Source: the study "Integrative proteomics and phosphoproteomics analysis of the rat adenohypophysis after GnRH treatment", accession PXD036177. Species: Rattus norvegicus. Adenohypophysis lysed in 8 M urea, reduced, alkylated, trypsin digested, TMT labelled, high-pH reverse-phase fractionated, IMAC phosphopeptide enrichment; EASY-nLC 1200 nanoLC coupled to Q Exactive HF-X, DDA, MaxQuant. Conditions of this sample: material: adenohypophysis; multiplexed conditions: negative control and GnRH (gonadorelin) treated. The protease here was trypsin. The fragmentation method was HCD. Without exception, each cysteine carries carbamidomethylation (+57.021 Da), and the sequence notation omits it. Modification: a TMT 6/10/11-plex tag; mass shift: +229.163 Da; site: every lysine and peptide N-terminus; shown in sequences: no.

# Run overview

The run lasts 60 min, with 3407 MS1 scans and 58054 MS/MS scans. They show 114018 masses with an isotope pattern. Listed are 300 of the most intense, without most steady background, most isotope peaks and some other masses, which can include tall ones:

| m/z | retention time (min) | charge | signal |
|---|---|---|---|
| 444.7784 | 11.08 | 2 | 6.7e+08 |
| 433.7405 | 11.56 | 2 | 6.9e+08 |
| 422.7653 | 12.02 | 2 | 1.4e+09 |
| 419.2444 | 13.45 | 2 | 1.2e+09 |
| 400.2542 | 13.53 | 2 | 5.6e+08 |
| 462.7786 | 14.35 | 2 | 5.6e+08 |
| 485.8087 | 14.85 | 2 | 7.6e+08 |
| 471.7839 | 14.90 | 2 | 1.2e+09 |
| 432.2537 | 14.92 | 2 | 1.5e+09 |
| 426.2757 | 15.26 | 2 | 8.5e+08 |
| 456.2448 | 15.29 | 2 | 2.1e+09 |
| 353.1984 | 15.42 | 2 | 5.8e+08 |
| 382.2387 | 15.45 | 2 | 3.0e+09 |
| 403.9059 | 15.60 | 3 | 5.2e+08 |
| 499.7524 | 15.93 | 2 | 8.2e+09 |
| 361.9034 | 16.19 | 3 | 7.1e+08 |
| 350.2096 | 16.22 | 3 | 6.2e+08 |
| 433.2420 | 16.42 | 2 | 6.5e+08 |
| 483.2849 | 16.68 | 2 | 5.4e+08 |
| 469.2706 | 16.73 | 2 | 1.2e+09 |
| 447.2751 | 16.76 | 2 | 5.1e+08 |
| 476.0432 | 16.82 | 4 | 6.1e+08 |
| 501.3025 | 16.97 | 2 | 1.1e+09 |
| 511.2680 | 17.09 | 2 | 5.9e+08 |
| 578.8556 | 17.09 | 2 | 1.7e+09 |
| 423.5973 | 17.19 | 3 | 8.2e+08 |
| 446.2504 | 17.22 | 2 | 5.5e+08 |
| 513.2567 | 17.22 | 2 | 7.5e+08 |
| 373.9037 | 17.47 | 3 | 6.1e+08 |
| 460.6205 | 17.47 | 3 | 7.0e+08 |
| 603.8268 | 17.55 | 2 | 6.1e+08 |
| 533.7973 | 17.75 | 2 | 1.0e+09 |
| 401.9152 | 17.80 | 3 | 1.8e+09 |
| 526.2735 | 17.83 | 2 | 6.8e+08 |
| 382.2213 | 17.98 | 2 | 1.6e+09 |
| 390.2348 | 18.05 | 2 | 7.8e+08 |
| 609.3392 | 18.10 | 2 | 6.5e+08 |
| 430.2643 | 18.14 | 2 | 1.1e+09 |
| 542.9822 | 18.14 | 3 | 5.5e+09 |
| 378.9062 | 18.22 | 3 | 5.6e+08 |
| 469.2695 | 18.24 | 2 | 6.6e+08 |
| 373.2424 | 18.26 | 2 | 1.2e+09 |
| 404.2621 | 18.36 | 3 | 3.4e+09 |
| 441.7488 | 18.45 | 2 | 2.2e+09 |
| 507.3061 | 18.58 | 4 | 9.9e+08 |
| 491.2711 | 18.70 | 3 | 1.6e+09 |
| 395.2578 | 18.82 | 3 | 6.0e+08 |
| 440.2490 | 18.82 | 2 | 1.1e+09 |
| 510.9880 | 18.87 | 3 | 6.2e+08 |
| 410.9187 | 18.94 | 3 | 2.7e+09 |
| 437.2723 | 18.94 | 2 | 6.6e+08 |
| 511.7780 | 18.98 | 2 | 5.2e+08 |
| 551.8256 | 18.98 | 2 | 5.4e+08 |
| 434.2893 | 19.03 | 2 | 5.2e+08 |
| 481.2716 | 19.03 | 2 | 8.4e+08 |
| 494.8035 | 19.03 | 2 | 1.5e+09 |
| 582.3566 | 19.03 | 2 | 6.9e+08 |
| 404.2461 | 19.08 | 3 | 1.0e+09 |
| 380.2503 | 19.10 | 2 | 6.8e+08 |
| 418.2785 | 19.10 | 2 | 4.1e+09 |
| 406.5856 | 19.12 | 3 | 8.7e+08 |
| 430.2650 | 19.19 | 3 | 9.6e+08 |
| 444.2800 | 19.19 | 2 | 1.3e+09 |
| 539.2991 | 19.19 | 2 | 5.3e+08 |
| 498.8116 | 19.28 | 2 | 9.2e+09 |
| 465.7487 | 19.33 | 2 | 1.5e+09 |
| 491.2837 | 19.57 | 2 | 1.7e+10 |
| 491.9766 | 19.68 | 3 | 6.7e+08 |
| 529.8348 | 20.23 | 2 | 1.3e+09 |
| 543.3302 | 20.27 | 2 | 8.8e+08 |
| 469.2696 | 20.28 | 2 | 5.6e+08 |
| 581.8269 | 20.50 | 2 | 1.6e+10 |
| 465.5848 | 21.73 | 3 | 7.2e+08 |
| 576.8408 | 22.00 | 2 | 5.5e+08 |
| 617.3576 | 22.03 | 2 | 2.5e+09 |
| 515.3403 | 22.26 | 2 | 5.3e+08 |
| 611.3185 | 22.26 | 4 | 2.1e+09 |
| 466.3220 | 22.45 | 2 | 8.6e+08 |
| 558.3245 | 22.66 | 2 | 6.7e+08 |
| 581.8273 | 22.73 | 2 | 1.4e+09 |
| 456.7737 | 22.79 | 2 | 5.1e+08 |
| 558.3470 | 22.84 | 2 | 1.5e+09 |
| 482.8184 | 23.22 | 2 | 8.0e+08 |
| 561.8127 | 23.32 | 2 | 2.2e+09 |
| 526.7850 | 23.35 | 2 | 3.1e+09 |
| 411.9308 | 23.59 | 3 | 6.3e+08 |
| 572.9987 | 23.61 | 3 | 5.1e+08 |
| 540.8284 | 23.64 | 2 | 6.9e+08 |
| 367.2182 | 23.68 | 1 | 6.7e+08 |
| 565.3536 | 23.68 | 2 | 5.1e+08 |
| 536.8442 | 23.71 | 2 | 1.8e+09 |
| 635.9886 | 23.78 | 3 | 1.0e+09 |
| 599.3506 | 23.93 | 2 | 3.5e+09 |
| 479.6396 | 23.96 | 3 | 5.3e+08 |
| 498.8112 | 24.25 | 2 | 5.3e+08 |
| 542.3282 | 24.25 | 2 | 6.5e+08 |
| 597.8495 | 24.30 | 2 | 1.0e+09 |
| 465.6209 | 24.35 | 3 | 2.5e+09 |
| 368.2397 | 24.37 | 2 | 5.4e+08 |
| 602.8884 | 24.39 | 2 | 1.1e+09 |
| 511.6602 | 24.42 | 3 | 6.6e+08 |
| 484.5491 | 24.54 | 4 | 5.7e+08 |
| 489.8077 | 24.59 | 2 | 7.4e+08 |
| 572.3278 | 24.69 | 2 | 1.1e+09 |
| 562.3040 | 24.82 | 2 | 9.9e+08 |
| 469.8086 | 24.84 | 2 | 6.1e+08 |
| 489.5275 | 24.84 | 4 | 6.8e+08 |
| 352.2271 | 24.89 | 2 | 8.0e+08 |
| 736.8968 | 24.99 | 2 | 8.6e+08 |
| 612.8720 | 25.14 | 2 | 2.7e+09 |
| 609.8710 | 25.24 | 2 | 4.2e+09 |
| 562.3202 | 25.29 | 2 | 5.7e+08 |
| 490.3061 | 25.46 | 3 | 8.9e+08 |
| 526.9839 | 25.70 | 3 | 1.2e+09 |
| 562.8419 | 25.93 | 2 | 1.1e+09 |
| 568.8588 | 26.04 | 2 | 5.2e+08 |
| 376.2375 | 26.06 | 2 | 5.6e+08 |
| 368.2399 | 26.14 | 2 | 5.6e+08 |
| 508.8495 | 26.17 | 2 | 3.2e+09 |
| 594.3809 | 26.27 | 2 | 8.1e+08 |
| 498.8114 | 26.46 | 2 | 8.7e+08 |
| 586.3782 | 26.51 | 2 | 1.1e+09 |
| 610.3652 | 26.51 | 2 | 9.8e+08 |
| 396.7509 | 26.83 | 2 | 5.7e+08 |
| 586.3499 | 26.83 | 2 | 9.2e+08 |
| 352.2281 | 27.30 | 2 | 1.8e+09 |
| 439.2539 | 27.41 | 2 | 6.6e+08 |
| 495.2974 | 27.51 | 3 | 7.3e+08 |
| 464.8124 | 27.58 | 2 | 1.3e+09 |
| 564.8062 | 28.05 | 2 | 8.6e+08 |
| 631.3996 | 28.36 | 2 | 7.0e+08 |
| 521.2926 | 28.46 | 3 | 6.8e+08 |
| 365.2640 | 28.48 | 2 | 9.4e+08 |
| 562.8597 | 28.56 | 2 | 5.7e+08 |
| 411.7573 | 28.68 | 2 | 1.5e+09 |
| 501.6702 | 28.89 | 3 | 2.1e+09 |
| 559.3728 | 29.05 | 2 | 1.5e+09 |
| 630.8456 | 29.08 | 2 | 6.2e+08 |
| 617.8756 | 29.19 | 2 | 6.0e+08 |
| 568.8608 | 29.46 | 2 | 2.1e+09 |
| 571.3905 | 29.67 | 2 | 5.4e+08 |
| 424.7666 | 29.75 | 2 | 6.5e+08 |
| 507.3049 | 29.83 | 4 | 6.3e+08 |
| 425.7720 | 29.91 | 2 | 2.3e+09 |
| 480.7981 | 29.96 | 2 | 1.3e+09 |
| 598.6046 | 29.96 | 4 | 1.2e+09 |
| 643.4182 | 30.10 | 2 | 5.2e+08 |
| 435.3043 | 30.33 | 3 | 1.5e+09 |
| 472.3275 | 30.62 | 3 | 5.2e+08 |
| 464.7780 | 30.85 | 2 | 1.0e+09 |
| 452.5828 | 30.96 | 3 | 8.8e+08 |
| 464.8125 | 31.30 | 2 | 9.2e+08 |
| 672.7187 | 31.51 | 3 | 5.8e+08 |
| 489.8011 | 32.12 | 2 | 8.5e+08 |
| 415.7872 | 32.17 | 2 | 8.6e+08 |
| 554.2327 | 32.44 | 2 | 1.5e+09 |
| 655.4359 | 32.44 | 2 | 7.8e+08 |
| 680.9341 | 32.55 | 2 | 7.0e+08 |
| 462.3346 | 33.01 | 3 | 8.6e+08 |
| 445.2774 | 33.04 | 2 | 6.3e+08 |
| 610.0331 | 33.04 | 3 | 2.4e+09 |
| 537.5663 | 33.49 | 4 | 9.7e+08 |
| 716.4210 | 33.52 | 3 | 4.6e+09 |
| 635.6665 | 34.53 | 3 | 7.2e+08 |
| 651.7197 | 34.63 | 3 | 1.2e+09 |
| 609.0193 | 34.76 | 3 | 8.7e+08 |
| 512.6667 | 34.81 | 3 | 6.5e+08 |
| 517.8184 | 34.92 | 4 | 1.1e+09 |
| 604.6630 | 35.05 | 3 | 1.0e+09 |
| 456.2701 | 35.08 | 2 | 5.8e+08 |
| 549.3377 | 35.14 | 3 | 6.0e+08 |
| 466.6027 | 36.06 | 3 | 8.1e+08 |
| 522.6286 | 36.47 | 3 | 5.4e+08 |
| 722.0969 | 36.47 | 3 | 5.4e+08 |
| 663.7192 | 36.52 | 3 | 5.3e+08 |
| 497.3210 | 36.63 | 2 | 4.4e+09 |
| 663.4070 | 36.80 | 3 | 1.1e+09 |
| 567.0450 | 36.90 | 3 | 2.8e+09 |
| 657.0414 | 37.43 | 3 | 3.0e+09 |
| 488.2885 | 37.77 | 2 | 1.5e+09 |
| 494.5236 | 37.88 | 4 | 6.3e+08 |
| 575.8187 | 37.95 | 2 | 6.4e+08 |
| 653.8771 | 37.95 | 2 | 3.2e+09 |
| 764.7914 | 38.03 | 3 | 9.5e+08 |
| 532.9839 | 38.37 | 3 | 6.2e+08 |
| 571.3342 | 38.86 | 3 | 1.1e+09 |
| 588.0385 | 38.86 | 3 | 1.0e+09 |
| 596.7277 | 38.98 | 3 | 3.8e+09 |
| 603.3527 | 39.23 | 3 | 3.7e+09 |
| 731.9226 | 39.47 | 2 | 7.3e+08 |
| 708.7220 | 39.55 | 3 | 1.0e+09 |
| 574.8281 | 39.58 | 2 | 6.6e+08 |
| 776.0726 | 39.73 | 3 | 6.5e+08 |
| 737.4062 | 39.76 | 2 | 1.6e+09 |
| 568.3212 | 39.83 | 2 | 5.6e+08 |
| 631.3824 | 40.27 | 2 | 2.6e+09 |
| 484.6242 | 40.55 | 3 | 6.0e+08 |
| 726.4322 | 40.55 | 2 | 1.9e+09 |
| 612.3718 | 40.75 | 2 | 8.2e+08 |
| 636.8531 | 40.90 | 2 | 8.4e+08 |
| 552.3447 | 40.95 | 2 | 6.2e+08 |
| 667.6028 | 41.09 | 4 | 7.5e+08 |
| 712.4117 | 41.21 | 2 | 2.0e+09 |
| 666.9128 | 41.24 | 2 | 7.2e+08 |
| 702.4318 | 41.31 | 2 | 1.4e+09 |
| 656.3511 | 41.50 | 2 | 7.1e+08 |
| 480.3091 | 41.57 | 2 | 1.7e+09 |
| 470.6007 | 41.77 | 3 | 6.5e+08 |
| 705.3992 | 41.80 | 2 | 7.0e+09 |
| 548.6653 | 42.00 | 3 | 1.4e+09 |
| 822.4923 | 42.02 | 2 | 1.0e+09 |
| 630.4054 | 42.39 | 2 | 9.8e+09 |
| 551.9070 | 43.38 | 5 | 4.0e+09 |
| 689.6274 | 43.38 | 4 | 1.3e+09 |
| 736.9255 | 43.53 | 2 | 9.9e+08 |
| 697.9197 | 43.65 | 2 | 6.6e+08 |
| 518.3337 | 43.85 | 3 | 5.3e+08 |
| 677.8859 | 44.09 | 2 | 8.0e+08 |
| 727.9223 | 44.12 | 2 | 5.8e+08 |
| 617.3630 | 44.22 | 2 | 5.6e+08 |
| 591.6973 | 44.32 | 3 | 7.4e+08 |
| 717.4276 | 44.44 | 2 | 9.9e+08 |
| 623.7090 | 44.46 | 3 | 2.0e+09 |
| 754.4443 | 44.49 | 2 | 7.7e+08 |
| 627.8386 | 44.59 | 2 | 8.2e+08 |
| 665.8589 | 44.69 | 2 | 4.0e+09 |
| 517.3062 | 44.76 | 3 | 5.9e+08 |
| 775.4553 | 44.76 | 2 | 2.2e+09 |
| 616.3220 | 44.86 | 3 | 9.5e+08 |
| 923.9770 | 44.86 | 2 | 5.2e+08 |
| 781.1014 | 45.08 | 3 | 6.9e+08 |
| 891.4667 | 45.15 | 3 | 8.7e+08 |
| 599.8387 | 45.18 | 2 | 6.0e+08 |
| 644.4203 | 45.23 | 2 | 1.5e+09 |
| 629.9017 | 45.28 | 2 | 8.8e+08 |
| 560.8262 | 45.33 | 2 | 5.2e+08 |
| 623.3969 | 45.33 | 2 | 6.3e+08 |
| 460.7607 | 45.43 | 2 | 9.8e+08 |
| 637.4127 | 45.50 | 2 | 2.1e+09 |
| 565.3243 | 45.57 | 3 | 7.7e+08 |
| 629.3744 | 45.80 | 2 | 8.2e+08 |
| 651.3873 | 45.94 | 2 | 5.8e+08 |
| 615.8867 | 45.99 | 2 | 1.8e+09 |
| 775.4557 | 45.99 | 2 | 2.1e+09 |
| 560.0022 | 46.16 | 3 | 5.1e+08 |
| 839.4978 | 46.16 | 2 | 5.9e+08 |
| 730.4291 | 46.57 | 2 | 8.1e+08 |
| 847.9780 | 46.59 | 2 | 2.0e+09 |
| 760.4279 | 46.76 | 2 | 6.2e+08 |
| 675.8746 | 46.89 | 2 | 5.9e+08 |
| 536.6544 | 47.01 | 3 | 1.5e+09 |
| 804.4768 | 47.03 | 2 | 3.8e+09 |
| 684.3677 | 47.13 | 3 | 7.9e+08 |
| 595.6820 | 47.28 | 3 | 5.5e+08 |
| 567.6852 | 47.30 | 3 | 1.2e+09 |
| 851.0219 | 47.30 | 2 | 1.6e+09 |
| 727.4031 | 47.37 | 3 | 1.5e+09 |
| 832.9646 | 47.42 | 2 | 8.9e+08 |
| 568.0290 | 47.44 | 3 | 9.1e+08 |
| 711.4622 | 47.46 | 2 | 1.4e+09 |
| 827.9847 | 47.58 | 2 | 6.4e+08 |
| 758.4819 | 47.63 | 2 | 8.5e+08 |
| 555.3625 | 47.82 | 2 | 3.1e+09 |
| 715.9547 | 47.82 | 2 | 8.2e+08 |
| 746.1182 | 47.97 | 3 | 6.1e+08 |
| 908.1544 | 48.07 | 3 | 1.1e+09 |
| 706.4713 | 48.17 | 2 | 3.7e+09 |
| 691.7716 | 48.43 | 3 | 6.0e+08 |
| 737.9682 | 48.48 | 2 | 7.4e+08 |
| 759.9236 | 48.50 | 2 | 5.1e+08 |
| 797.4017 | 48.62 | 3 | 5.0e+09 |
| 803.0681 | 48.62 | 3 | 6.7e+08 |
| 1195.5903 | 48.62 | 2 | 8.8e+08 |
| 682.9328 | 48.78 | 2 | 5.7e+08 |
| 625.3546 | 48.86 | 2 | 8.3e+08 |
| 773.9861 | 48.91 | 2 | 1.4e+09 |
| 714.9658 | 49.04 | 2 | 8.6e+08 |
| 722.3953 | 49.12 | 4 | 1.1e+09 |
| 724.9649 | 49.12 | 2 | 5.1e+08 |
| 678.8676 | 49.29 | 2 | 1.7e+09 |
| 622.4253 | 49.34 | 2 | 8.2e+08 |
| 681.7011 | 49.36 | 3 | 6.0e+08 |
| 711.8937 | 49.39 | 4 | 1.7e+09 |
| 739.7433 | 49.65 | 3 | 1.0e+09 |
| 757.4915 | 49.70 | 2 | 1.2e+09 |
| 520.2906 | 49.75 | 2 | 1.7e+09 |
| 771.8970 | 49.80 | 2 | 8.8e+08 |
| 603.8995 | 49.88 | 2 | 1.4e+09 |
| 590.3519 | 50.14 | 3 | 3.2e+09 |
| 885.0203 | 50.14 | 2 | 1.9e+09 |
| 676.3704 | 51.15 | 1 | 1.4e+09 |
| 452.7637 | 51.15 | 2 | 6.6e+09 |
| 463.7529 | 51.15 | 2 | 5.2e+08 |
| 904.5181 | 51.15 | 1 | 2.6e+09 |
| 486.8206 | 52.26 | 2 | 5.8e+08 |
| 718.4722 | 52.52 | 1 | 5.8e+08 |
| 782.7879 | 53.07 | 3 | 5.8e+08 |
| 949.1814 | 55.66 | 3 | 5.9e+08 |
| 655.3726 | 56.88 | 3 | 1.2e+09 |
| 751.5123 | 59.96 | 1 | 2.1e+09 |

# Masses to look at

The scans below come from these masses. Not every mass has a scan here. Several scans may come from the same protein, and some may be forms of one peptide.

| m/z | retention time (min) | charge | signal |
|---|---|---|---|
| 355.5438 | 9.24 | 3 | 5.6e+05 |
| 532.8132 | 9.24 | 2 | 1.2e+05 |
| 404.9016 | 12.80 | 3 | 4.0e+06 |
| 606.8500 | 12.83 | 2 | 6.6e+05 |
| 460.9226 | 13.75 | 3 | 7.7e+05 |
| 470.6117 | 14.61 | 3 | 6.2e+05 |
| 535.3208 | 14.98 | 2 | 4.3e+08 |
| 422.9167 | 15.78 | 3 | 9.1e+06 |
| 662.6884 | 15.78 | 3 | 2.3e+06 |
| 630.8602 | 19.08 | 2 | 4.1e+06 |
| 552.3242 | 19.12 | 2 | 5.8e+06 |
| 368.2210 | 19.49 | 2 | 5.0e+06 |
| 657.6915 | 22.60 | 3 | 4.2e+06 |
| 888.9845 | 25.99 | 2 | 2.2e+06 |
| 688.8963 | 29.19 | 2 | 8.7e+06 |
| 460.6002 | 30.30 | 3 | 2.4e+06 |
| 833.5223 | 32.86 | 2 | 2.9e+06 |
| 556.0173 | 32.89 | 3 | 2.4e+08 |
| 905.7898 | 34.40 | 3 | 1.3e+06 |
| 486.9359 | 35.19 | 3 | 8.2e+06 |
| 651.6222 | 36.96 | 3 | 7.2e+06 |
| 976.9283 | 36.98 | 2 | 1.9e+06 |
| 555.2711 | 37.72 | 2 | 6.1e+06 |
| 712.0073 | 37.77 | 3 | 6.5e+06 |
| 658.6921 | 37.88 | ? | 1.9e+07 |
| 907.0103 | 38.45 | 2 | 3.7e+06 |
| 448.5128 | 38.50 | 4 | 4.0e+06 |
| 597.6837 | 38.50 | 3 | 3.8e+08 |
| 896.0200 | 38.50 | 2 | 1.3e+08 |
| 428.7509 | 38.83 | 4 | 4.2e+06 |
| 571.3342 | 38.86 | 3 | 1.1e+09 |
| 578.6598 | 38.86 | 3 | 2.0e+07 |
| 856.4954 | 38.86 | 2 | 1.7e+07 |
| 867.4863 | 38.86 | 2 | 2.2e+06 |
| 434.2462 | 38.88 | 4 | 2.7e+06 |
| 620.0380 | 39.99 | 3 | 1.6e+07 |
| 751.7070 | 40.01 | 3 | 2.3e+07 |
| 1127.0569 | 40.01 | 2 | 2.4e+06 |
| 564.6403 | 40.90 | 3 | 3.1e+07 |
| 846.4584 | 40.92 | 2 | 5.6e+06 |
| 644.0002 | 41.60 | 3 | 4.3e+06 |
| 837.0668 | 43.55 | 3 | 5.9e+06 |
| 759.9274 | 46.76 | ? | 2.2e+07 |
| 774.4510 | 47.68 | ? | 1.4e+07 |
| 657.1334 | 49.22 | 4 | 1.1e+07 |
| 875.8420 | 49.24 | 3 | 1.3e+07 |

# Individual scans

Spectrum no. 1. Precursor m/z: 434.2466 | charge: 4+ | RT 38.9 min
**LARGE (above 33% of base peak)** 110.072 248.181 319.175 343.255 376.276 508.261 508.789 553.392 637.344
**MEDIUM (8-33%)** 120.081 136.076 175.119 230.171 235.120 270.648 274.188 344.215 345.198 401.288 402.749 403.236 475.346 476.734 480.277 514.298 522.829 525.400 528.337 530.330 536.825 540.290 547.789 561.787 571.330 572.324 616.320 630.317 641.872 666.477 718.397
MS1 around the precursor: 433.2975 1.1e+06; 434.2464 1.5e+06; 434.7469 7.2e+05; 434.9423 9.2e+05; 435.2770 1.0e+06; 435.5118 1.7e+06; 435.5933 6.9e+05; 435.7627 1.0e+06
What it could be:
#1 DYPLPDVAHVK plus a sodium ion in place of a proton (+21.982 Da), site not determined (0.90)
Fragment annotation: 110.072 -> H immonium; 136.076 -> Y immonium; 230.171 -> whole tag; 345.198 -> b1; 376.276 -> y1; 475.346 -> y2; 508.261 -> b2; 508.789 -> y7(2+); 630.317 -> b9(2+); 718.397 -> b4

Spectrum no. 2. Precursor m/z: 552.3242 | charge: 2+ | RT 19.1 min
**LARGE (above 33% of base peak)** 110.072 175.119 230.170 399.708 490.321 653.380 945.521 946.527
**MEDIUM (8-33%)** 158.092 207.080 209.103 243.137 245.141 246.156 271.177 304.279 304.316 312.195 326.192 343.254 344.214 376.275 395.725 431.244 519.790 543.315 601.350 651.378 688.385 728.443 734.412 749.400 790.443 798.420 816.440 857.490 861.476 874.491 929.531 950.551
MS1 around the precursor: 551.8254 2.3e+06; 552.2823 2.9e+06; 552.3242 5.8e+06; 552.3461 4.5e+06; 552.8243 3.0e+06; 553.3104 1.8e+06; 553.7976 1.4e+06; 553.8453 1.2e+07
What it could be:
#1 NSGLSQLR (0.99)
Fragment annotation: 158.092 -> y1-17; 175.119 -> y1; 230.170 -> whole tag; 271.177 -> y2-17; 344.214 -> b1; 431.244 -> b2; 543.315 -> precursor-18(2+); 601.350 -> b4; 688.385 -> b5; 798.420 -> b6-18; 816.440 -> b6; 929.531 -> b7

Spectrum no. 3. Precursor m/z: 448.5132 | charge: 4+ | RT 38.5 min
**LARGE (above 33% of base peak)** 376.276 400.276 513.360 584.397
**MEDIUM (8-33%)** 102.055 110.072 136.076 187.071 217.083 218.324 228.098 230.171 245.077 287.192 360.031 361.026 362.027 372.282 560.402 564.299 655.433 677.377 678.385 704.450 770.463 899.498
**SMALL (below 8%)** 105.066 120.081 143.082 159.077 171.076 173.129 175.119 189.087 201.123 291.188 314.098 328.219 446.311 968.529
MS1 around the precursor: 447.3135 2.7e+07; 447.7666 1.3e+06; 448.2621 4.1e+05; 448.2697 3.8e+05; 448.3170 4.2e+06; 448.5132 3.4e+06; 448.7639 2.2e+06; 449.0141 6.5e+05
What it could be:
#1 GILAADESTGSIAK (0.99)
Fragment annotation: 102.055 -> E immonium; 143.082 -> internal AA; 159.077 -> internal TG; 171.076 -> internal ST-18; 173.129 -> internal SI-28; 187.071 -> internal AD; 189.087 -> internal ST; 201.123 -> internal SI; 217.083 -> internal ES; 230.171 -> whole tag; 245.077 -> internal DE; 287.192 -> b1; 372.282 -> a2; 376.276 -> y1; 400.276 -> b2; 513.360 -> b3; 560.402 -> y3; 584.397 -> b4; 655.433 -> b5; 704.450 -> y5; 770.463 -> b6; 899.498 -> b7; 968.529 -> b8-18

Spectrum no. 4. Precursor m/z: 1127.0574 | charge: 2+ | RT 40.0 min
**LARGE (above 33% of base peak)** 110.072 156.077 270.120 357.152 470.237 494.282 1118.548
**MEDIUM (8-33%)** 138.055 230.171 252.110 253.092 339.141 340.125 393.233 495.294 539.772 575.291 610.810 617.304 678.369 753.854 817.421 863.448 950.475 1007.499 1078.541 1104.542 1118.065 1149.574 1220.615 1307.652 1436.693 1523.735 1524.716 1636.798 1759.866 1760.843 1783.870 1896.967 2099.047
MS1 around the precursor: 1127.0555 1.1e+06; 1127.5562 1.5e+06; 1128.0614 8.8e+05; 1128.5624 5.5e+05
What it could be:
#1 YTPSGQSGAAASESLFISNH (0.99)
Fragment annotation: 110.072 -> H immonium; 156.077 -> y1; 230.171 -> whole tag; 252.110 -> y2-18; 253.092 -> y2-17; 270.120 -> y2; 339.141 -> y3-18; 340.125 -> y3-17; 357.152 -> y3; 393.233 -> b1; 470.237 -> y4; 494.282 -> b2; 617.304 -> y5; 678.369 -> b4; 817.421 -> y7; 863.448 -> b6; 950.475 -> b7; 1007.499 -> b8; 1078.541 -> b9; 1104.542 -> y10; 1118.548 -> precursor-17(2+); 1149.574 -> b10; 1220.615 -> b11; 1307.652 -> b12; 1436.693 -> b13; 1523.735 -> b14; 1636.798 -> b15; 1783.870 -> b16; 1896.967 -> b17

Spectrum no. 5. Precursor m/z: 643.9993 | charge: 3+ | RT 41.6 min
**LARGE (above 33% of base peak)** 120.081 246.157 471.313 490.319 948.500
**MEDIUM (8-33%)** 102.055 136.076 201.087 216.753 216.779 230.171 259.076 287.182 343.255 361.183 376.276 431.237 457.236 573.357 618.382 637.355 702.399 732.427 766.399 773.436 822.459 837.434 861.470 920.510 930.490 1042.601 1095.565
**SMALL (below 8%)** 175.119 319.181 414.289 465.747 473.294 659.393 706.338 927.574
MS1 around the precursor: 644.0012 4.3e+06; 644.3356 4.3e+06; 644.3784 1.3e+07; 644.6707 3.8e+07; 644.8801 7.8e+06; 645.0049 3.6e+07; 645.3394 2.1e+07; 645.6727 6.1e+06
What it could be:
#1 IATSGYMTGIEVDSTR (0.90)
Fragment annotation: 102.055 -> E immonium; 136.076 -> Y immonium; 175.119 -> y1; 230.171 -> whole tag; 343.255 -> b1; 414.289 -> b2; 659.393 -> b5; 706.338 -> y6; 822.459 -> b6
Probably co-isolated: IQFNESFAEM(ox)NK (3+), giving 376.276 -> y1; 471.313 -> b2; 490.319 -> y2; 618.382 -> b3; 637.355 -> y3; 732.427 -> b4; 766.399 -> y4; 837.434 -> y5; 861.470 -> b5; 948.500 -> b6; 1095.565 -> b7

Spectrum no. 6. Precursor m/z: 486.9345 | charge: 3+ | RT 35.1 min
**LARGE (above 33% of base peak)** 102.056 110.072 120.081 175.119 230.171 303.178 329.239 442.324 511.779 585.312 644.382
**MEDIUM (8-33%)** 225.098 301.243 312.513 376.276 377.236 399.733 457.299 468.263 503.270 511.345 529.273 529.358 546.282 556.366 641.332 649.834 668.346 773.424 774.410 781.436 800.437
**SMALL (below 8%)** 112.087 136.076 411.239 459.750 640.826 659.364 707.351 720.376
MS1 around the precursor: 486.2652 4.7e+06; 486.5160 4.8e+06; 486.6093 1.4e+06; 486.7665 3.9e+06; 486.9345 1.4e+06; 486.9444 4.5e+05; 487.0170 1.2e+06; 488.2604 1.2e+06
What it could be:
#1 VQVEDLSHFR (0.99)
Fragment annotation: 102.056 -> E immonium; 110.072 -> H immonium; 112.087 -> R-17 immonium; 120.081 -> F immonium; 175.119 -> y1; 230.171 -> whole tag; 301.243 -> a1; 329.239 -> b1; 457.299 -> b2; 546.282 -> y4; 556.366 -> b3; 659.364 -> y5; 800.437 -> b5

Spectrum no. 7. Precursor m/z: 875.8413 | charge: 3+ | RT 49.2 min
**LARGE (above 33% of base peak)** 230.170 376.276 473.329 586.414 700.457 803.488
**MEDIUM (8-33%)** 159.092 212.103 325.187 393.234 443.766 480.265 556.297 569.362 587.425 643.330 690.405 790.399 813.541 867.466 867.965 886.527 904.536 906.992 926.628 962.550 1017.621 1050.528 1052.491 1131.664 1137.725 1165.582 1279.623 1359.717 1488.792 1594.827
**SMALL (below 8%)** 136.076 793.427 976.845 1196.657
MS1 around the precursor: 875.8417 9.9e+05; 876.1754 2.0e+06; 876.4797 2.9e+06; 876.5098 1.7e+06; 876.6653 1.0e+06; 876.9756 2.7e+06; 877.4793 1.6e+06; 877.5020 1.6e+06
What it could be:
#1 YSPLITINENNPNLINPIK (0.98)
Fragment annotation: 136.076 -> Y immonium; 212.103 -> internal NP; 230.170 -> whole tag; 325.187 -> internal PNL; 376.276 -> y1; 393.234 -> b1; 480.265 -> b2; 569.362 -> y8(2+); 586.414 -> y3; 690.405 -> b4; 700.457 -> y4; 803.488 -> b5; 813.541 -> y5; 886.527 -> b6-18; 904.536 -> b6; 926.628 -> y6; 1017.621 -> b7; 1131.664 -> b8; 1137.725 -> y8; 1488.792 -> b11
Probably co-isolated: YYSFFDLNPK (2+), giving 473.329 -> y2; 556.297 -> b2; 643.330 -> b3; 790.399 -> b4; 962.550 -> y6; 1052.491 -> b6; 1165.582 -> b7; 1196.657 -> y8; 1279.623 -> b8; 1359.717 -> y9

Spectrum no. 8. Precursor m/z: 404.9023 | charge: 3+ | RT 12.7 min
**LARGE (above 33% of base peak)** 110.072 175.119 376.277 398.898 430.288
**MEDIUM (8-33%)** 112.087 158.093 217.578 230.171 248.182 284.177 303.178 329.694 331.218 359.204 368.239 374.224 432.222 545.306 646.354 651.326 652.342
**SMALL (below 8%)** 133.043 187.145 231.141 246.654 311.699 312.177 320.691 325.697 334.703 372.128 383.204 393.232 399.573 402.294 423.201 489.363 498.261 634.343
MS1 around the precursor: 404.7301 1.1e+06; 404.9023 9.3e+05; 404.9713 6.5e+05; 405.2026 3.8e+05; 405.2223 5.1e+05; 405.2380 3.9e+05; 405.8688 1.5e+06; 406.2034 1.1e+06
What it could be:
#1 TVHTLEQR (0.99)
Fragment annotation: 110.072 -> H immonium; 112.087 -> R-17 immonium; 158.093 -> y1-17; 175.119 -> y1; 230.171 -> whole tag; 284.177 -> b3(2+); 303.178 -> y2; 325.697 -> b4-18(2+); 331.218 -> b1; 334.703 -> b4(2+); 383.204 -> y6-18(2+); 398.898 -> precursor-18(3+); 402.294 -> a2; 430.288 -> b2; 432.222 -> y3; 545.306 -> y4; 646.354 -> y5

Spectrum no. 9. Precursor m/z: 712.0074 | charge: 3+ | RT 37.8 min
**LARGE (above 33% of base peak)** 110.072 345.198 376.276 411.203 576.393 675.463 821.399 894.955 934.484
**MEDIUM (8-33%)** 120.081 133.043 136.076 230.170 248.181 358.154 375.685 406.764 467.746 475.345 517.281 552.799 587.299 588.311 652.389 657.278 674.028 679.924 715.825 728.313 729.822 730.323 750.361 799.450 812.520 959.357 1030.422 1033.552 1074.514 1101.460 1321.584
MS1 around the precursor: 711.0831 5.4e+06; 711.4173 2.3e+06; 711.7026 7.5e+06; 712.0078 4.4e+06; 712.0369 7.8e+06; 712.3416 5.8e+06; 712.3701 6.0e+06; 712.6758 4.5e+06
What it could be:
#1 DGGQYALVAACAAGGQGHAM (0.99)
Fragment annotation: 110.072 -> H immonium; 133.043 -> C(cam) immonium; 136.076 -> Y immonium; 230.170 -> whole tag; 345.198 -> b1; 358.154 -> y3; 587.299 -> b4; 657.278 -> y7; 728.313 -> y8; 750.361 -> b5; 821.399 -> b6; 934.484 -> b7; 1030.422 -> y11; 1033.552 -> b8; 1101.460 -> y12

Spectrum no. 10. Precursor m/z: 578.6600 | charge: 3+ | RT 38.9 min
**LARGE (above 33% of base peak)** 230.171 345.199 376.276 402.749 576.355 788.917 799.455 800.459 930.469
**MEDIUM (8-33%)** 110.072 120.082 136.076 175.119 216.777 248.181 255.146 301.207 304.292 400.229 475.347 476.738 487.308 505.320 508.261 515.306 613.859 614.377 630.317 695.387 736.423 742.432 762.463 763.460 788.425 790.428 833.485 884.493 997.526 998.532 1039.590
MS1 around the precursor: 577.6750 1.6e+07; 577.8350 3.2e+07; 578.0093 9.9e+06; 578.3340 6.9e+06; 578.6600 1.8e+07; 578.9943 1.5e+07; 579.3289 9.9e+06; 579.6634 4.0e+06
What it could be: not identified

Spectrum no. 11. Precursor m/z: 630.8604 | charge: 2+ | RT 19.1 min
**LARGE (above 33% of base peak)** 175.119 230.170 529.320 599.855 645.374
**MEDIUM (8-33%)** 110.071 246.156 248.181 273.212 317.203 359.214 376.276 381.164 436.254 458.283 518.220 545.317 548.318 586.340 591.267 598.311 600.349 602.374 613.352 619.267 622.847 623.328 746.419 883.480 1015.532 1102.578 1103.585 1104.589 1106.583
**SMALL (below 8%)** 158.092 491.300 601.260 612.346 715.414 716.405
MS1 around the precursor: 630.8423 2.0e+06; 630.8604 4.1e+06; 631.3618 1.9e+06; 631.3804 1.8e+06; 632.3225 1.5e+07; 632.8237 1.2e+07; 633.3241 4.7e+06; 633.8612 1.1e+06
What it could be:
#1 SVEVAAGATAR (0.99)
Fragment annotation: 158.092 -> y1-17; 175.119 -> y1; 230.170 -> whole tag; 246.156 -> y2; 317.203 -> b1; 545.317 -> b3; 715.414 -> b5; 716.405 -> y8

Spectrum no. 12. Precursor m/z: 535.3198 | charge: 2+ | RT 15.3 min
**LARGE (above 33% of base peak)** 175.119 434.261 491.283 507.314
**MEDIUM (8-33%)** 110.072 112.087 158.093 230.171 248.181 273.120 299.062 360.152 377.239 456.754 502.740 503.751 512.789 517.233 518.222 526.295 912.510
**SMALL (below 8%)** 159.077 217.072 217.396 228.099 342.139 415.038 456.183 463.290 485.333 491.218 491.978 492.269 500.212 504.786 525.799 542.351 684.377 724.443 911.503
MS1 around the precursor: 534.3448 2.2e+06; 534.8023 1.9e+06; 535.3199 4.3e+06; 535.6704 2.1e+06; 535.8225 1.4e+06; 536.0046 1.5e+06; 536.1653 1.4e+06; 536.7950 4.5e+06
What it could be:
#1 GVVGPQGAR (0.99)
Fragment annotation: 112.087 -> R-17 immonium; 158.093 -> y1-17; 175.119 -> y1; 230.171 -> whole tag; 485.333 -> b3; 542.351 -> b4; 684.377 -> y7

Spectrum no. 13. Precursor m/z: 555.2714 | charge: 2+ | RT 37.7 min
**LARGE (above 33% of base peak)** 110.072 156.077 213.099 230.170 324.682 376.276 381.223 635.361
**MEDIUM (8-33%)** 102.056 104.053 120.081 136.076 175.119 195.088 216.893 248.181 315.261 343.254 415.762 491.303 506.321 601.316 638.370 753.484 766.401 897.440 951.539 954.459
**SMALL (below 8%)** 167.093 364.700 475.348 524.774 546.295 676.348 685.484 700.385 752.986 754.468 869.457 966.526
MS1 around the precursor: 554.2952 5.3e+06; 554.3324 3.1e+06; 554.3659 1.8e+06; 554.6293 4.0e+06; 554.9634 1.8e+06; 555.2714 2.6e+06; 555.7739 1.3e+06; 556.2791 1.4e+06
What it could be:
#1 IYEMMGH (0.99)
Fragment annotation: 102.056 -> E immonium; 104.053 -> M immonium; 110.072 -> H immonium; 136.076 -> Y immonium; 156.077 -> y1; 195.088 -> y2-18; 213.099 -> y2; 230.170 -> whole tag; 315.261 -> a1; 343.254 -> b1; 506.321 -> b2; 635.361 -> b3; 766.401 -> b4; 897.440 -> b5; 954.459 -> b6

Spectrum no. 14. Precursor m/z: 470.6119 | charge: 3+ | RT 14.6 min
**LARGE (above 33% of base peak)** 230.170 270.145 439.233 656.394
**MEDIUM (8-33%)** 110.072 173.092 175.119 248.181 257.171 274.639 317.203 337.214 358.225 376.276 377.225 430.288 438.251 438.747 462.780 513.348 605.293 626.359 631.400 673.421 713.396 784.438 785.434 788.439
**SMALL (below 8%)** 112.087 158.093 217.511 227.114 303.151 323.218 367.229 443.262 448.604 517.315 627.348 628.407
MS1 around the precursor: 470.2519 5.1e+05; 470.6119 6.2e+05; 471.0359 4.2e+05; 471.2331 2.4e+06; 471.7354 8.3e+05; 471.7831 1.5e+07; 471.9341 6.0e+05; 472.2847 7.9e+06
What it could be:
#1 SLAPHVTSRGR (0.40)
Fragment annotation: 110.072 -> H immonium; 112.087 -> R-17 immonium; 158.093 -> y1-17; 175.119 -> y1; 230.170 -> whole tag; 317.203 -> b1; 430.288 -> b2

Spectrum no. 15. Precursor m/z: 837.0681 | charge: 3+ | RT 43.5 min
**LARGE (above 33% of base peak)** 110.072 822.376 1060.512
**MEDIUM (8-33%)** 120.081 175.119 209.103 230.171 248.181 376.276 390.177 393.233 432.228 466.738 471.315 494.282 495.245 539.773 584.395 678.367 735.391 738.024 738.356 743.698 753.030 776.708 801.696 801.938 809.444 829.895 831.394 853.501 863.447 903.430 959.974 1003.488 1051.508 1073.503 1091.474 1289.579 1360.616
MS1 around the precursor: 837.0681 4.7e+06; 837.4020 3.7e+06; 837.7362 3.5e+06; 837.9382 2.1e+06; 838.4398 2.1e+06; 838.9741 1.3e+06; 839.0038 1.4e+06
What it could be:
#1 YTPSGQSGAAASESLFISNHAY with a sodium ion in place of a proton (+21.982 Da); the site is not settled (0.40)
Fragment annotation: 110.072 -> H immonium; 120.081 -> F immonium; 209.103 -> internal HA; 230.171 -> whole tag; 390.177 -> y3; 393.233 -> b1; 494.282 -> b2; 678.367 -> b4; 735.391 -> b5; 831.394 -> precursor-17(3+); 863.447 -> b6; 1289.579 -> y11; 1360.616 -> y12

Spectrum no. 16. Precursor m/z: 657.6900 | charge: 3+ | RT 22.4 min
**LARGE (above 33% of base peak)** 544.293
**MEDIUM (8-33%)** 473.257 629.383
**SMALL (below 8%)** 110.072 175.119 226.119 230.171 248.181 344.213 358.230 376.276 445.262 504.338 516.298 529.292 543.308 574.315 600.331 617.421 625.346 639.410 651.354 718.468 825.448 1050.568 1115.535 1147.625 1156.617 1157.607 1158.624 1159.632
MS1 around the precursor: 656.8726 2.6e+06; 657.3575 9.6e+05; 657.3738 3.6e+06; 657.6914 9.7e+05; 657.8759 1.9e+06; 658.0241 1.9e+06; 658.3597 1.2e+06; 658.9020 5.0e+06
What it could be:
#1 GNQPEGTMAHTIQK with an M+1 precursor (0.90)
Fragment annotation: 110.072 -> H immonium; 230.171 -> whole tag; 376.276 -> y1; 504.338 -> y2; 529.292 -> b3; 617.421 -> y3; 651.354 -> precursor-18(3+); 718.468 -> y4; 1115.535 -> b9

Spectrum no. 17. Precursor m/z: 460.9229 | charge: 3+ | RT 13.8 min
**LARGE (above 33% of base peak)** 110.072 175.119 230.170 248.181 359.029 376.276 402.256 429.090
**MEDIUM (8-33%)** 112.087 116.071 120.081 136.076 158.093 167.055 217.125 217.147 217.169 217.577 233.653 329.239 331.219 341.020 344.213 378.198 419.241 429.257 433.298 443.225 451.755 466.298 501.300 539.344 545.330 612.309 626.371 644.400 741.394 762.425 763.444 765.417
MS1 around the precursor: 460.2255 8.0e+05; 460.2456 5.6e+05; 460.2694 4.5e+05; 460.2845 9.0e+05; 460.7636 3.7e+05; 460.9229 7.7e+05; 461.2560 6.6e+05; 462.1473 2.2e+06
What it could be:
#1 VHSSDSYK (0.99)
Fragment annotation: 110.072 -> H immonium; 136.076 -> Y immonium; 230.170 -> whole tag; 233.653 -> b2(2+); 329.239 -> b1; 376.276 -> y1; 378.198 -> b5(2+); 466.298 -> b2; 539.344 -> y2; 626.371 -> y3; 741.394 -> y4

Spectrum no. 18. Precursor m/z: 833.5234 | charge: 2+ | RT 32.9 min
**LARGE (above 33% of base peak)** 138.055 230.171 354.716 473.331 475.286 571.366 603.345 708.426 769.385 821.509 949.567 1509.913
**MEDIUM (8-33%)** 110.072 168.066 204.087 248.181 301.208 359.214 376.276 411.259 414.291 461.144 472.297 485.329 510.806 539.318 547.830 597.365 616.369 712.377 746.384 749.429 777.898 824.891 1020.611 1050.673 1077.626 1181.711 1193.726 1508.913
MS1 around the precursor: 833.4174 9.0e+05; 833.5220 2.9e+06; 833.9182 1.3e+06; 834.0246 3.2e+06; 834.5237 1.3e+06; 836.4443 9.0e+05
What it could be:
#1 ALAMGYKPK (0.99)
Fragment annotation: 230.171 -> whole tag; 301.208 -> b1; 376.276 -> y1; 414.291 -> b2; 473.331 -> y2; 485.329 -> b3; 597.365 -> b7(2+); 616.369 -> b4; 1050.673 -> y5; 1181.711 -> y6

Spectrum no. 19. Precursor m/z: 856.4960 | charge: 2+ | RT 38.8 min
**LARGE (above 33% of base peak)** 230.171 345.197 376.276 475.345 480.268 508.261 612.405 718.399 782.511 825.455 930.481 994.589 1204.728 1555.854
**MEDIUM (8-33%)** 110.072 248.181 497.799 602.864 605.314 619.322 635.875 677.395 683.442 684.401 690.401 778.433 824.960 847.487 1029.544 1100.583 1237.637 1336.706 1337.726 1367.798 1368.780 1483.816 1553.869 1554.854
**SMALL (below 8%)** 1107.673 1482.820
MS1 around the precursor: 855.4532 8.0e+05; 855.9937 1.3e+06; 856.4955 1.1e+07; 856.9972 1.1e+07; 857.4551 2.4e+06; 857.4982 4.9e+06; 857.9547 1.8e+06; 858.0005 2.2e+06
Compared with scan 1, this peptide measures about 21.98 Da lighter. Recurring here: that scan's b1, b2, b4, y1 and y2. Shifted by that mass, divided by the ion's charge: scan 1's b9(2+) to 619.322, y7(2+) to 497.799.
What it could be:
#1 DYPLPDVAHVK (0.99)
Fragment annotation: 110.072 -> H immonium; 230.171 -> whole tag; 345.197 -> b1; 376.276 -> y1; 475.345 -> y2; 480.268 -> a2; 497.799 -> y7(2+); 508.261 -> b2; 602.864 -> y9(2+); 605.314 -> b3; 612.405 -> y3; 619.322 -> b9(2+); 683.442 -> y4; 684.401 -> y10(2+); 690.401 -> a4; 718.399 -> b4; 782.511 -> y5; 847.487 -> precursor-18(2+); 930.481 -> b6; 994.589 -> y7; 1029.544 -> b7; 1100.583 -> b8; 1107.673 -> y8; 1204.728 -> y9; 1237.637 -> b9; 1336.706 -> b10; 1367.798 -> y10

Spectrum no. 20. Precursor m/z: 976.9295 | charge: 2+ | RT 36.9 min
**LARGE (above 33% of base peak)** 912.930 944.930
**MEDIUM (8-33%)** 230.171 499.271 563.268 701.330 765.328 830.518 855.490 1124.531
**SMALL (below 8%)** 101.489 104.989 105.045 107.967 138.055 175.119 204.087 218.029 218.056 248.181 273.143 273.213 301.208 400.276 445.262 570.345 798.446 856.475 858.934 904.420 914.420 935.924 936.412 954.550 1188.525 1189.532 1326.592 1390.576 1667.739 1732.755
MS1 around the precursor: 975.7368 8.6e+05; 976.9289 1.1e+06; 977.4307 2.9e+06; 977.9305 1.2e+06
What it could be:
#1 AM(ox)DSDWFAQNYM(ox)GR (0.90)
Fragment annotation: 175.119 -> y1; 230.171 -> whole tag; 273.213 -> a1; 301.208 -> b1; 499.271 -> b3-64; 563.268 -> b3; 701.330 -> b5-64; 765.328 -> b5; 944.930 -> precursor-64(2+); 1124.531 -> y9-64; 1188.525 -> y9; 1189.532 -> y9 iso1; 1326.592 -> y11-64; 1390.576 -> y11

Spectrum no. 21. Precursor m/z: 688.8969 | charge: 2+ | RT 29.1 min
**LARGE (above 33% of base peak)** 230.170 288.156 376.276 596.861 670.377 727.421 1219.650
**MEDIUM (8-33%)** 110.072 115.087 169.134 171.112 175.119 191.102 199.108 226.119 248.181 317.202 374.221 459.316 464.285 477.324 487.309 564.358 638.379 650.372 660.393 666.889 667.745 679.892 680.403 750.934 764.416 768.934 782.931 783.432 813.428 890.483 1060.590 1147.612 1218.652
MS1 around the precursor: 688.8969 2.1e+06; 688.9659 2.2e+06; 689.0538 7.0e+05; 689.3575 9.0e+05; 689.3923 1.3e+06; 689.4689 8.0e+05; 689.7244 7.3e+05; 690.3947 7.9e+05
What it could be:
#1 SGLYYSTK (0.99)
Fragment annotation: 230.170 -> whole tag; 317.202 -> b1; 374.221 -> b2; 376.276 -> y1; 459.316 -> a3; 477.324 -> y2; 487.309 -> b3; 564.358 -> y3; 650.372 -> b4; 679.892 -> precursor-18(2+); 727.421 -> y4; 813.428 -> b5; 890.483 -> y5; 1060.590 -> y7

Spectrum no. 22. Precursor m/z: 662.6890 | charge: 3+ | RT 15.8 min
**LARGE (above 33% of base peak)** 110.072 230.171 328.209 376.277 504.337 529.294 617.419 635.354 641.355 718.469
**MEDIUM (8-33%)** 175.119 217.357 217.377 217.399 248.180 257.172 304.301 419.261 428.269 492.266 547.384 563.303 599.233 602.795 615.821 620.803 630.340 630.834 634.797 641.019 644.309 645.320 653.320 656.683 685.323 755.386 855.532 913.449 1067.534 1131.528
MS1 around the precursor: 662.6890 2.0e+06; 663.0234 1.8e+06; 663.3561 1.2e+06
What it could be:
#1 GNQPEGTM(ox)AHTIQK (0.99)
Fragment annotation: 110.072 -> H immonium; 230.171 -> whole tag; 376.277 -> y1; 419.261 -> y5-18(2+); 428.269 -> y5(2+); 504.337 -> y2; 529.294 -> b3; 617.419 -> y3; 634.797 -> b10(2+); 641.355 -> precursor-64(3+); 656.683 -> precursor-18(3+); 685.323 -> b11(2+); 718.469 -> y4; 755.386 -> b5; 855.532 -> y5; 913.449 -> b7; 1067.534 -> b9-64; 1131.528 -> b9

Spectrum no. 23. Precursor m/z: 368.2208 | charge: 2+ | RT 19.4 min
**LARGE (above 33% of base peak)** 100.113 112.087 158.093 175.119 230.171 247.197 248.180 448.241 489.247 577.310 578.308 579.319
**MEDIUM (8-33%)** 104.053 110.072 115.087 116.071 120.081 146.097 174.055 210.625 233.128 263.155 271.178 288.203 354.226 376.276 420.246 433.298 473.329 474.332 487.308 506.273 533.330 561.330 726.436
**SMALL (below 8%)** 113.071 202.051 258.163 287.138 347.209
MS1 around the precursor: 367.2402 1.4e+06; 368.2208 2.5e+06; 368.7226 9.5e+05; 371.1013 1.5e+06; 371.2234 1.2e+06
What it could be: no reliable match

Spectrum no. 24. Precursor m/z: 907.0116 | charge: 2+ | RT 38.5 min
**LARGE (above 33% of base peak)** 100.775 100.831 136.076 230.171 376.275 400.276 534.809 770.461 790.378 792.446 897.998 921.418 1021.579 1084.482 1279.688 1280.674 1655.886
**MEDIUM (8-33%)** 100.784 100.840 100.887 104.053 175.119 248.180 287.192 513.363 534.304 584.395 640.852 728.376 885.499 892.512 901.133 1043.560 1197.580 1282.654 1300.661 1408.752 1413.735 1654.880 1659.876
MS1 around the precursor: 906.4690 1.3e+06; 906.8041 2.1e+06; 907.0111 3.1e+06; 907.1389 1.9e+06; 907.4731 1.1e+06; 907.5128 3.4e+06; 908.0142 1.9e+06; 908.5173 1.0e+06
What it could be:
#1 GILAADESTGSIAK with a sodium ion in place of a proton (+21.982 Da) (unlocalised) (0.40)
Fragment annotation: 230.171 -> whole tag; 287.192 -> b1; 376.275 -> y1; 400.276 -> b2; 513.363 -> b3; 584.395 -> b4; 792.446 -> b6; 897.998 -> precursor-18(2+); 1021.579 -> y8; 1282.654 -> y11-18; 1300.661 -> y11; 1413.735 -> y12

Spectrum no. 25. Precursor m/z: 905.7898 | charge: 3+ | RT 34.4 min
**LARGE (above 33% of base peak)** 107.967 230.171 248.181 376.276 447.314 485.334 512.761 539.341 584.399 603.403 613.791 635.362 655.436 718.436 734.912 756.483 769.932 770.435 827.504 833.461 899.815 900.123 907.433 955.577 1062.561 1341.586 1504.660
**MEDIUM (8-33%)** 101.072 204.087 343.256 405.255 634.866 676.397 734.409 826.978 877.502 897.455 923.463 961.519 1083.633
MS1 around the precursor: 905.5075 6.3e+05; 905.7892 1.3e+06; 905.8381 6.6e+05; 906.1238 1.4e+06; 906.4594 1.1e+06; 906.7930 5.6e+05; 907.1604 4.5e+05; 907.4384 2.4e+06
What it could be:
#1 IAAVATAQQQYDSDTSCHYK (0.99)
Fragment annotation: 101.072 -> Q immonium; 230.171 -> whole tag; 343.256 -> b1; 376.276 -> y1; 485.334 -> b3; 512.761 -> y6(2+); 539.341 -> y2; 584.399 -> b4; 613.791 -> y8(2+); 655.436 -> b5; 676.397 -> y3; 756.483 -> b6; 900.123 -> precursor-17(3+); 923.463 -> y5; 955.577 -> b8; 1083.633 -> b9; 1341.586 -> y9; 1504.660 -> y10

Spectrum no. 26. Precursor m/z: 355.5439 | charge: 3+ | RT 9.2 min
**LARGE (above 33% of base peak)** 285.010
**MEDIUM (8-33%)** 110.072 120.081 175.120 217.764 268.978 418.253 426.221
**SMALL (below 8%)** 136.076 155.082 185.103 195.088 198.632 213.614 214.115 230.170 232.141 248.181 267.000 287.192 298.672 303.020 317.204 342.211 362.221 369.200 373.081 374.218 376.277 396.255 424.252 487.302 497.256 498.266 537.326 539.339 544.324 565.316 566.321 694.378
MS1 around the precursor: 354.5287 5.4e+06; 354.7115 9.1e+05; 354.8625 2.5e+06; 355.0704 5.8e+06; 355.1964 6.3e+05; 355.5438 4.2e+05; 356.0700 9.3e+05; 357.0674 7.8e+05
What it could be:
#1 GHPGLAGAR (0.99)
Fragment annotation: 110.072 -> H immonium; 175.120 -> y1; 230.170 -> whole tag; 287.192 -> b1; 374.218 -> y4; 396.255 -> a2; 424.252 -> b2; 487.302 -> y5; 544.324 -> y6

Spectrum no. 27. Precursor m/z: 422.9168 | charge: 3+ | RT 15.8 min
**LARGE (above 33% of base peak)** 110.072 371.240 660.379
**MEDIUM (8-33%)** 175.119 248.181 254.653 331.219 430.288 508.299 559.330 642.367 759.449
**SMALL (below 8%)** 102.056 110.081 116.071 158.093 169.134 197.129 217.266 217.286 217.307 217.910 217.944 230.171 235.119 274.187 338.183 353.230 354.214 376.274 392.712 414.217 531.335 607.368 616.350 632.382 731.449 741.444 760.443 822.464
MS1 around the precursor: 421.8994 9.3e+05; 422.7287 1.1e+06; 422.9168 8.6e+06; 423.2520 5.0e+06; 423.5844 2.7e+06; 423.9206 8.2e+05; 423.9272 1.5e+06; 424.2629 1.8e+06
What it could be:
#1 TVETVHPVR (0.99)
Fragment annotation: 102.056 -> E immonium; 110.072 -> H immonium; 158.093 -> y1-17; 169.134 -> internal PV-28; 175.119 -> y1; 197.129 -> internal PV; 230.171 -> whole tag; 235.119 -> internal HP; 254.653 -> y4(2+); 274.187 -> y2; 331.219 -> b1; 338.183 -> internal TVH; 353.230 -> y3-18; 354.214 -> y3-17; 371.240 -> y3; 430.288 -> b2; 508.299 -> y4; 531.335 -> a3; 559.330 -> b3; 607.368 -> y5; 632.382 -> a4; 642.367 -> b4-18; 660.379 -> b4; 731.449 -> a5; 759.449 -> b5

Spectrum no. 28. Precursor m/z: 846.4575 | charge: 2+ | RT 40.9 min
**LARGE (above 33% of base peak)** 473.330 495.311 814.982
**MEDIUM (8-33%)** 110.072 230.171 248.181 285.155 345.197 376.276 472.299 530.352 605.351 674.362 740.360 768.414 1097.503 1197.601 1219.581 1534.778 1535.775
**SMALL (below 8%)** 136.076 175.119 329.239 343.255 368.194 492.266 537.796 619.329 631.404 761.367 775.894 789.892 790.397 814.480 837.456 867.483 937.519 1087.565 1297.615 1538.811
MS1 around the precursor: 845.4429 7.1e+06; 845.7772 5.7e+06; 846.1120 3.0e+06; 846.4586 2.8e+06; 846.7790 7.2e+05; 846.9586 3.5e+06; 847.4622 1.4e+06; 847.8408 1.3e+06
What it could be:
#1 DFIYVSQDPK, carrying a sodium ion in place of a proton (+21.982 Da) at an undetermined site (0.90)
Fragment annotation: 136.076 -> Y immonium; 230.171 -> whole tag; 345.197 -> b1; 376.276 -> y1; 473.330 -> y2; 492.266 -> b2; 605.351 -> b3; 674.362 -> y9(2+); 768.414 -> b4; 837.456 -> precursor-18(2+); 867.483 -> b5; 1087.565 -> y7; 1219.581 -> b8

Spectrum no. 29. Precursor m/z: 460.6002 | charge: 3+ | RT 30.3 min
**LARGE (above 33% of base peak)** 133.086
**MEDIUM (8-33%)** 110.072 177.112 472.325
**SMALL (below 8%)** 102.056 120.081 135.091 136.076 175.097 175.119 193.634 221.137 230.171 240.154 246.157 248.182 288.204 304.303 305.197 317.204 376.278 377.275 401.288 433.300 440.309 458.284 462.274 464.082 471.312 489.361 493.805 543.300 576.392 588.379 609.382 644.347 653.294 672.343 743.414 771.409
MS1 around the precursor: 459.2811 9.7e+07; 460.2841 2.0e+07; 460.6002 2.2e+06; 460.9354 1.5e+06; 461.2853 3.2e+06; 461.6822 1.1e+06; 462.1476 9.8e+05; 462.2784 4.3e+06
What it could be:
#1 SPEEVHALLR (0.99)
Fragment annotation: 102.056 -> E immonium; 110.072 -> H immonium; 175.119 -> y1; 230.171 -> whole tag; 288.204 -> y2; 305.197 -> y5(2+); 317.204 -> b1; 401.288 -> y3; 472.325 -> y4; 543.300 -> b3; 609.382 -> y5; 644.347 -> a4; 672.343 -> b4; 743.414 -> a5; 771.409 -> b5

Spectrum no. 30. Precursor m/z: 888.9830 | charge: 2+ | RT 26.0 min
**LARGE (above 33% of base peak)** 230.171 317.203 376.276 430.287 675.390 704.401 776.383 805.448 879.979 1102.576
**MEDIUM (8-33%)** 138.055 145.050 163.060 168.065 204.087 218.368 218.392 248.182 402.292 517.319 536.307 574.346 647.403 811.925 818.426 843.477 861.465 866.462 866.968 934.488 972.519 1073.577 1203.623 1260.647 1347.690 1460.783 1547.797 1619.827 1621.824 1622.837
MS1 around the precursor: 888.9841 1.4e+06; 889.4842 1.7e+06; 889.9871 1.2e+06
What it could be:
#1 SISGTPAETPACK (0.99)
Fragment annotation: 230.171 -> whole tag; 317.203 -> b1; 376.276 -> y1; 402.292 -> a2; 430.287 -> b2; 517.319 -> b3; 536.307 -> y2; 574.346 -> b4; 675.390 -> b5; 704.401 -> y4; 805.448 -> y5; 843.477 -> b7; 879.979 -> precursor-18(2+); 934.488 -> y6; 972.519 -> b8; 1073.577 -> b9; 1102.576 -> y8; 1203.623 -> y9; 1260.647 -> y10; 1347.690 -> y11; 1460.783 -> y12

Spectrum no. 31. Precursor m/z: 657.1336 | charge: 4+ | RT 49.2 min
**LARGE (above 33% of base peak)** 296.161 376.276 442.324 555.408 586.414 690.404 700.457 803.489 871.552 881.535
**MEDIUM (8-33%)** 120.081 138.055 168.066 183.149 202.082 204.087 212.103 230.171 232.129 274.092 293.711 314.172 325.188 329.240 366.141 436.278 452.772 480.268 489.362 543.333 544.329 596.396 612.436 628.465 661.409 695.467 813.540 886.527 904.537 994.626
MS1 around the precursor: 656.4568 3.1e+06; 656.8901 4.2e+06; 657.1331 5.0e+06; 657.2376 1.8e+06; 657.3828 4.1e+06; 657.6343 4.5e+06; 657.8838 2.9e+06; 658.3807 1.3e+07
Same neutral mass as scan 7, at another charge and at about the same time. The peaks in common include that scan's b2, b4, b5, b6, y1, y3, y4 and y5.
What it could be:
#1 YSPLITINENNPNLINPIK (0.99)
Fragment annotation: 212.103 -> internal NP; 230.171 -> whole tag; 293.711 -> y3(2+); 325.188 -> internal PNL; 376.276 -> y1; 480.268 -> b2; 489.362 -> y2; 586.414 -> y3; 690.404 -> b4; 700.457 -> y4; 803.489 -> b5; 813.540 -> y5; 886.527 -> b6-18; 904.537 -> b6

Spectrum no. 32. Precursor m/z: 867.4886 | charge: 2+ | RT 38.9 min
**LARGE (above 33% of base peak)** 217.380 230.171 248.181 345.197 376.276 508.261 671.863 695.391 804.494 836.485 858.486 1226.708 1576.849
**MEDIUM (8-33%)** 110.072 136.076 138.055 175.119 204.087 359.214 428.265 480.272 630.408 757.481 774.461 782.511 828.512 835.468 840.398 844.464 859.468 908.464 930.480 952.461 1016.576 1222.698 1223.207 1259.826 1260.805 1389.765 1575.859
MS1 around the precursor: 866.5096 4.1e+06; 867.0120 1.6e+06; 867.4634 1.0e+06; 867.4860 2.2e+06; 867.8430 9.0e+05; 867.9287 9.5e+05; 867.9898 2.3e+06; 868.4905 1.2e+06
The same neutral mass as scan 1, at another charge and at about the same time. Shared peaks include scan 1's b1, b2 and y1.
What it could be:
#1 DYPLPDVAHVK + a sodium ion in place of a proton (+21.982 Da) (site open) (0.90)
Fragment annotation: 110.072 -> H immonium; 136.076 -> Y immonium; 230.171 -> whole tag; 345.197 -> b1; 376.276 -> y1; 480.272 -> a2; 508.261 -> b2; 695.391 -> y10(2+); 782.511 -> y5; 858.486 -> precursor-18(2+); 952.461 -> b6; 1016.576 -> y7; 1226.708 -> y9; 1389.765 -> y10

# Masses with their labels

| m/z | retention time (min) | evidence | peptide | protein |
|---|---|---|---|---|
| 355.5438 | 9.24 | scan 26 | GHPGLAGAR | Col1a2 |
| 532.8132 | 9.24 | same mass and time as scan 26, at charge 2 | GHPGLAGAR | Col1a2 |
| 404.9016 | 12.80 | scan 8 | TVHTLEQR | Hectd4 |
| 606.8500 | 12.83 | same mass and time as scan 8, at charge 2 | TVHTLEQR | Hectd4 |
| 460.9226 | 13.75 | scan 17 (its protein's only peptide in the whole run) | VHSSDSYK | Wdr89 (rests on one peptide) |
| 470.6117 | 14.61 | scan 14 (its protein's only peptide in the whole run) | SLAPHVTSRGR (only a guess) | Mycbpap, if the peptide is right (rests on one peptide) |
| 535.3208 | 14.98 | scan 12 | GVVGPQGAR | Col1a2 |
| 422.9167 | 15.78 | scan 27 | TVETVHPVR | Hectd4 |
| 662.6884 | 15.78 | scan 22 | GNQPEGTM(ox)AHTIQK | Dtx3l |
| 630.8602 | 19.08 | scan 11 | SVEVAAGATAR | Grb7 |
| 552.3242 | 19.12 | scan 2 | NSGLSQLR | Hectd4 |
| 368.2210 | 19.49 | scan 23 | unlabelled | - |
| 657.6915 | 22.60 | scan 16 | GNQPEGTMAHTIQK with an M+1 precursor | Dtx3l |
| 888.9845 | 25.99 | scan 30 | SISGTPAETPACK | Hectd4 |
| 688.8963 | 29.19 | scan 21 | SGLYYSTK | Grb7 (or a close relative) |
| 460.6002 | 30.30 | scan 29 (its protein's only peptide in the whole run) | SPEEVHALLR | Dpy19l3 (rests on one peptide) |
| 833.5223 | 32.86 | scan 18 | ALAMGYKPK | Hadhb |
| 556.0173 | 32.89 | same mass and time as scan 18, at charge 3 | ALAMGYKPK | Hadhb |
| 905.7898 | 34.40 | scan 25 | IAAVATAQQQYDSDTSCHYK | Hectd4 |
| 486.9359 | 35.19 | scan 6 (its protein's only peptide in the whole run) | VQVEDLSHFR | Nsun4 (rests on one peptide) |
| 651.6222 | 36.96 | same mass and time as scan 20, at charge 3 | AM(ox)DSDWFAQNYM(ox)GR | Hadhb |
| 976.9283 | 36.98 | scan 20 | AM(ox)DSDWFAQNYM(ox)GR | Hadhb |
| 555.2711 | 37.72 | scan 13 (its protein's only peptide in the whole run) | IYEMMGH | B3galnt1 (rests on one peptide) |
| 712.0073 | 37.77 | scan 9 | DGGQYALVAACAAGGQGHAM | Hadhb |
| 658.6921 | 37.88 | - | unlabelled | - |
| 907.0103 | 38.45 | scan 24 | GILAADESTGSIAK and a sodium ion in place of a proton (+21.982 Da), position not fixed by the fragments (only a guess) | Aldoa, if the peptide is right |
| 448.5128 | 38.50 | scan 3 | GILAADESTGSIAK | Aldoa |
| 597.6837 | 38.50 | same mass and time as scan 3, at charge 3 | GILAADESTGSIAK | Aldoa |
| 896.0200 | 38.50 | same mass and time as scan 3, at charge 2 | GILAADESTGSIAK | Aldoa |
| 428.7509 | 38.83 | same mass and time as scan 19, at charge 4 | DYPLPDVAHVK | Cox4i1 |
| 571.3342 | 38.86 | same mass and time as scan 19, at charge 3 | DYPLPDVAHVK | Cox4i1 |
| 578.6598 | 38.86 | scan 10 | unlabelled | - |
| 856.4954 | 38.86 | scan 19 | DYPLPDVAHVK | Cox4i1 |
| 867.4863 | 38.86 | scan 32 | DYPLPDVAHVK plus a sodium ion in place of a proton (+21.982 Da), site not determined | Cox4i1 |
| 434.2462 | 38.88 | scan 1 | DYPLPDVAHVK with a sodium ion in place of a proton (+21.982 Da) (unlocalised) | Cox4i1 |
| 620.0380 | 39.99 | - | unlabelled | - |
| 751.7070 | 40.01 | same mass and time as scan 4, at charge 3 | YTPSGQSGAAASESLFISNH | Aldoa |
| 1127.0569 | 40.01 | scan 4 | YTPSGQSGAAASESLFISNH | Aldoa |
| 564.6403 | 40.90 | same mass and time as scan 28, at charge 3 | DFIYVSQDPK + a sodium ion in place of a proton (+21.982 Da) (site open) | Hadhb |
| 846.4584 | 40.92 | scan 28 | DFIYVSQDPK with a sodium ion in place of a proton (+21.982 Da); the site is not settled | Hadhb |
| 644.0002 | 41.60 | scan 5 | IATSGYMTGIEVDSTR | Dtx3l |
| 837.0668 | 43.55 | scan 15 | YTPSGQSGAAASESLFISNHAY + a sodium ion in place of a proton (+21.982 Da) (site open) (only a guess) | Aldoa, if the peptide is right |
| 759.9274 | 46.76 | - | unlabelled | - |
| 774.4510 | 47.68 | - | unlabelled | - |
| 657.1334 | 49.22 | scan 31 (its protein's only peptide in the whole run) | YSPLITINENNPNLINPIK | Mt-nd5 (rests on one peptide) |
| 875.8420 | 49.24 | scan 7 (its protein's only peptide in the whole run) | YSPLITINENNPNLINPIK | Mt-nd5 (rests on one peptide) |

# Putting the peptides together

- Scans 2, 8, 25, 27 and 30: 5 peptides of HECT domain E3 ubiquitin protein ligase 4 (Hectd4, A0A8I5ZZM0). These scans cover residues 885-892, 1152-1160, 1579-1591, 2703-2722 and 3273-3280 of its 4506 residues.
- Scans 3 and 4: 2 peptides of Fructose-bisphosphate aldolase A (Aldoa, P05065). These scans cover residues 29-42 and 343-362 of its 364 residues. Scans 15 and 24 may belong here too.
- Scans 5, 16 and 22: 2 peptides of E3 ubiquitin-protein ligase (Dtx3l, D3Z8X6). These scans cover residues 430-445 and 671-684 of its 803 residues.
- Scans 9, 18, 20 and 28: 4 peptides of Trifunctional enzyme subunit beta, mitochondrial (Hadhb, Q60587). These scans cover residues 327-335, 340-349, 393-406 and 449-468 of its 475 residues.
- Scans 11 and 21: 2 peptides of Growth factor receptor-bound protein 7 (Grb7, Q9QZC5). These scans cover residues 114-124 and 259-266 of its 535 residues. 1 of the peptides could also come from a close relative.
- Scans 12 and 26: 2 peptides of Collagen alpha-2(I) chain (Col1a2, P02466). These scans cover residues 163-171 and 517-525 of its 1372 residues.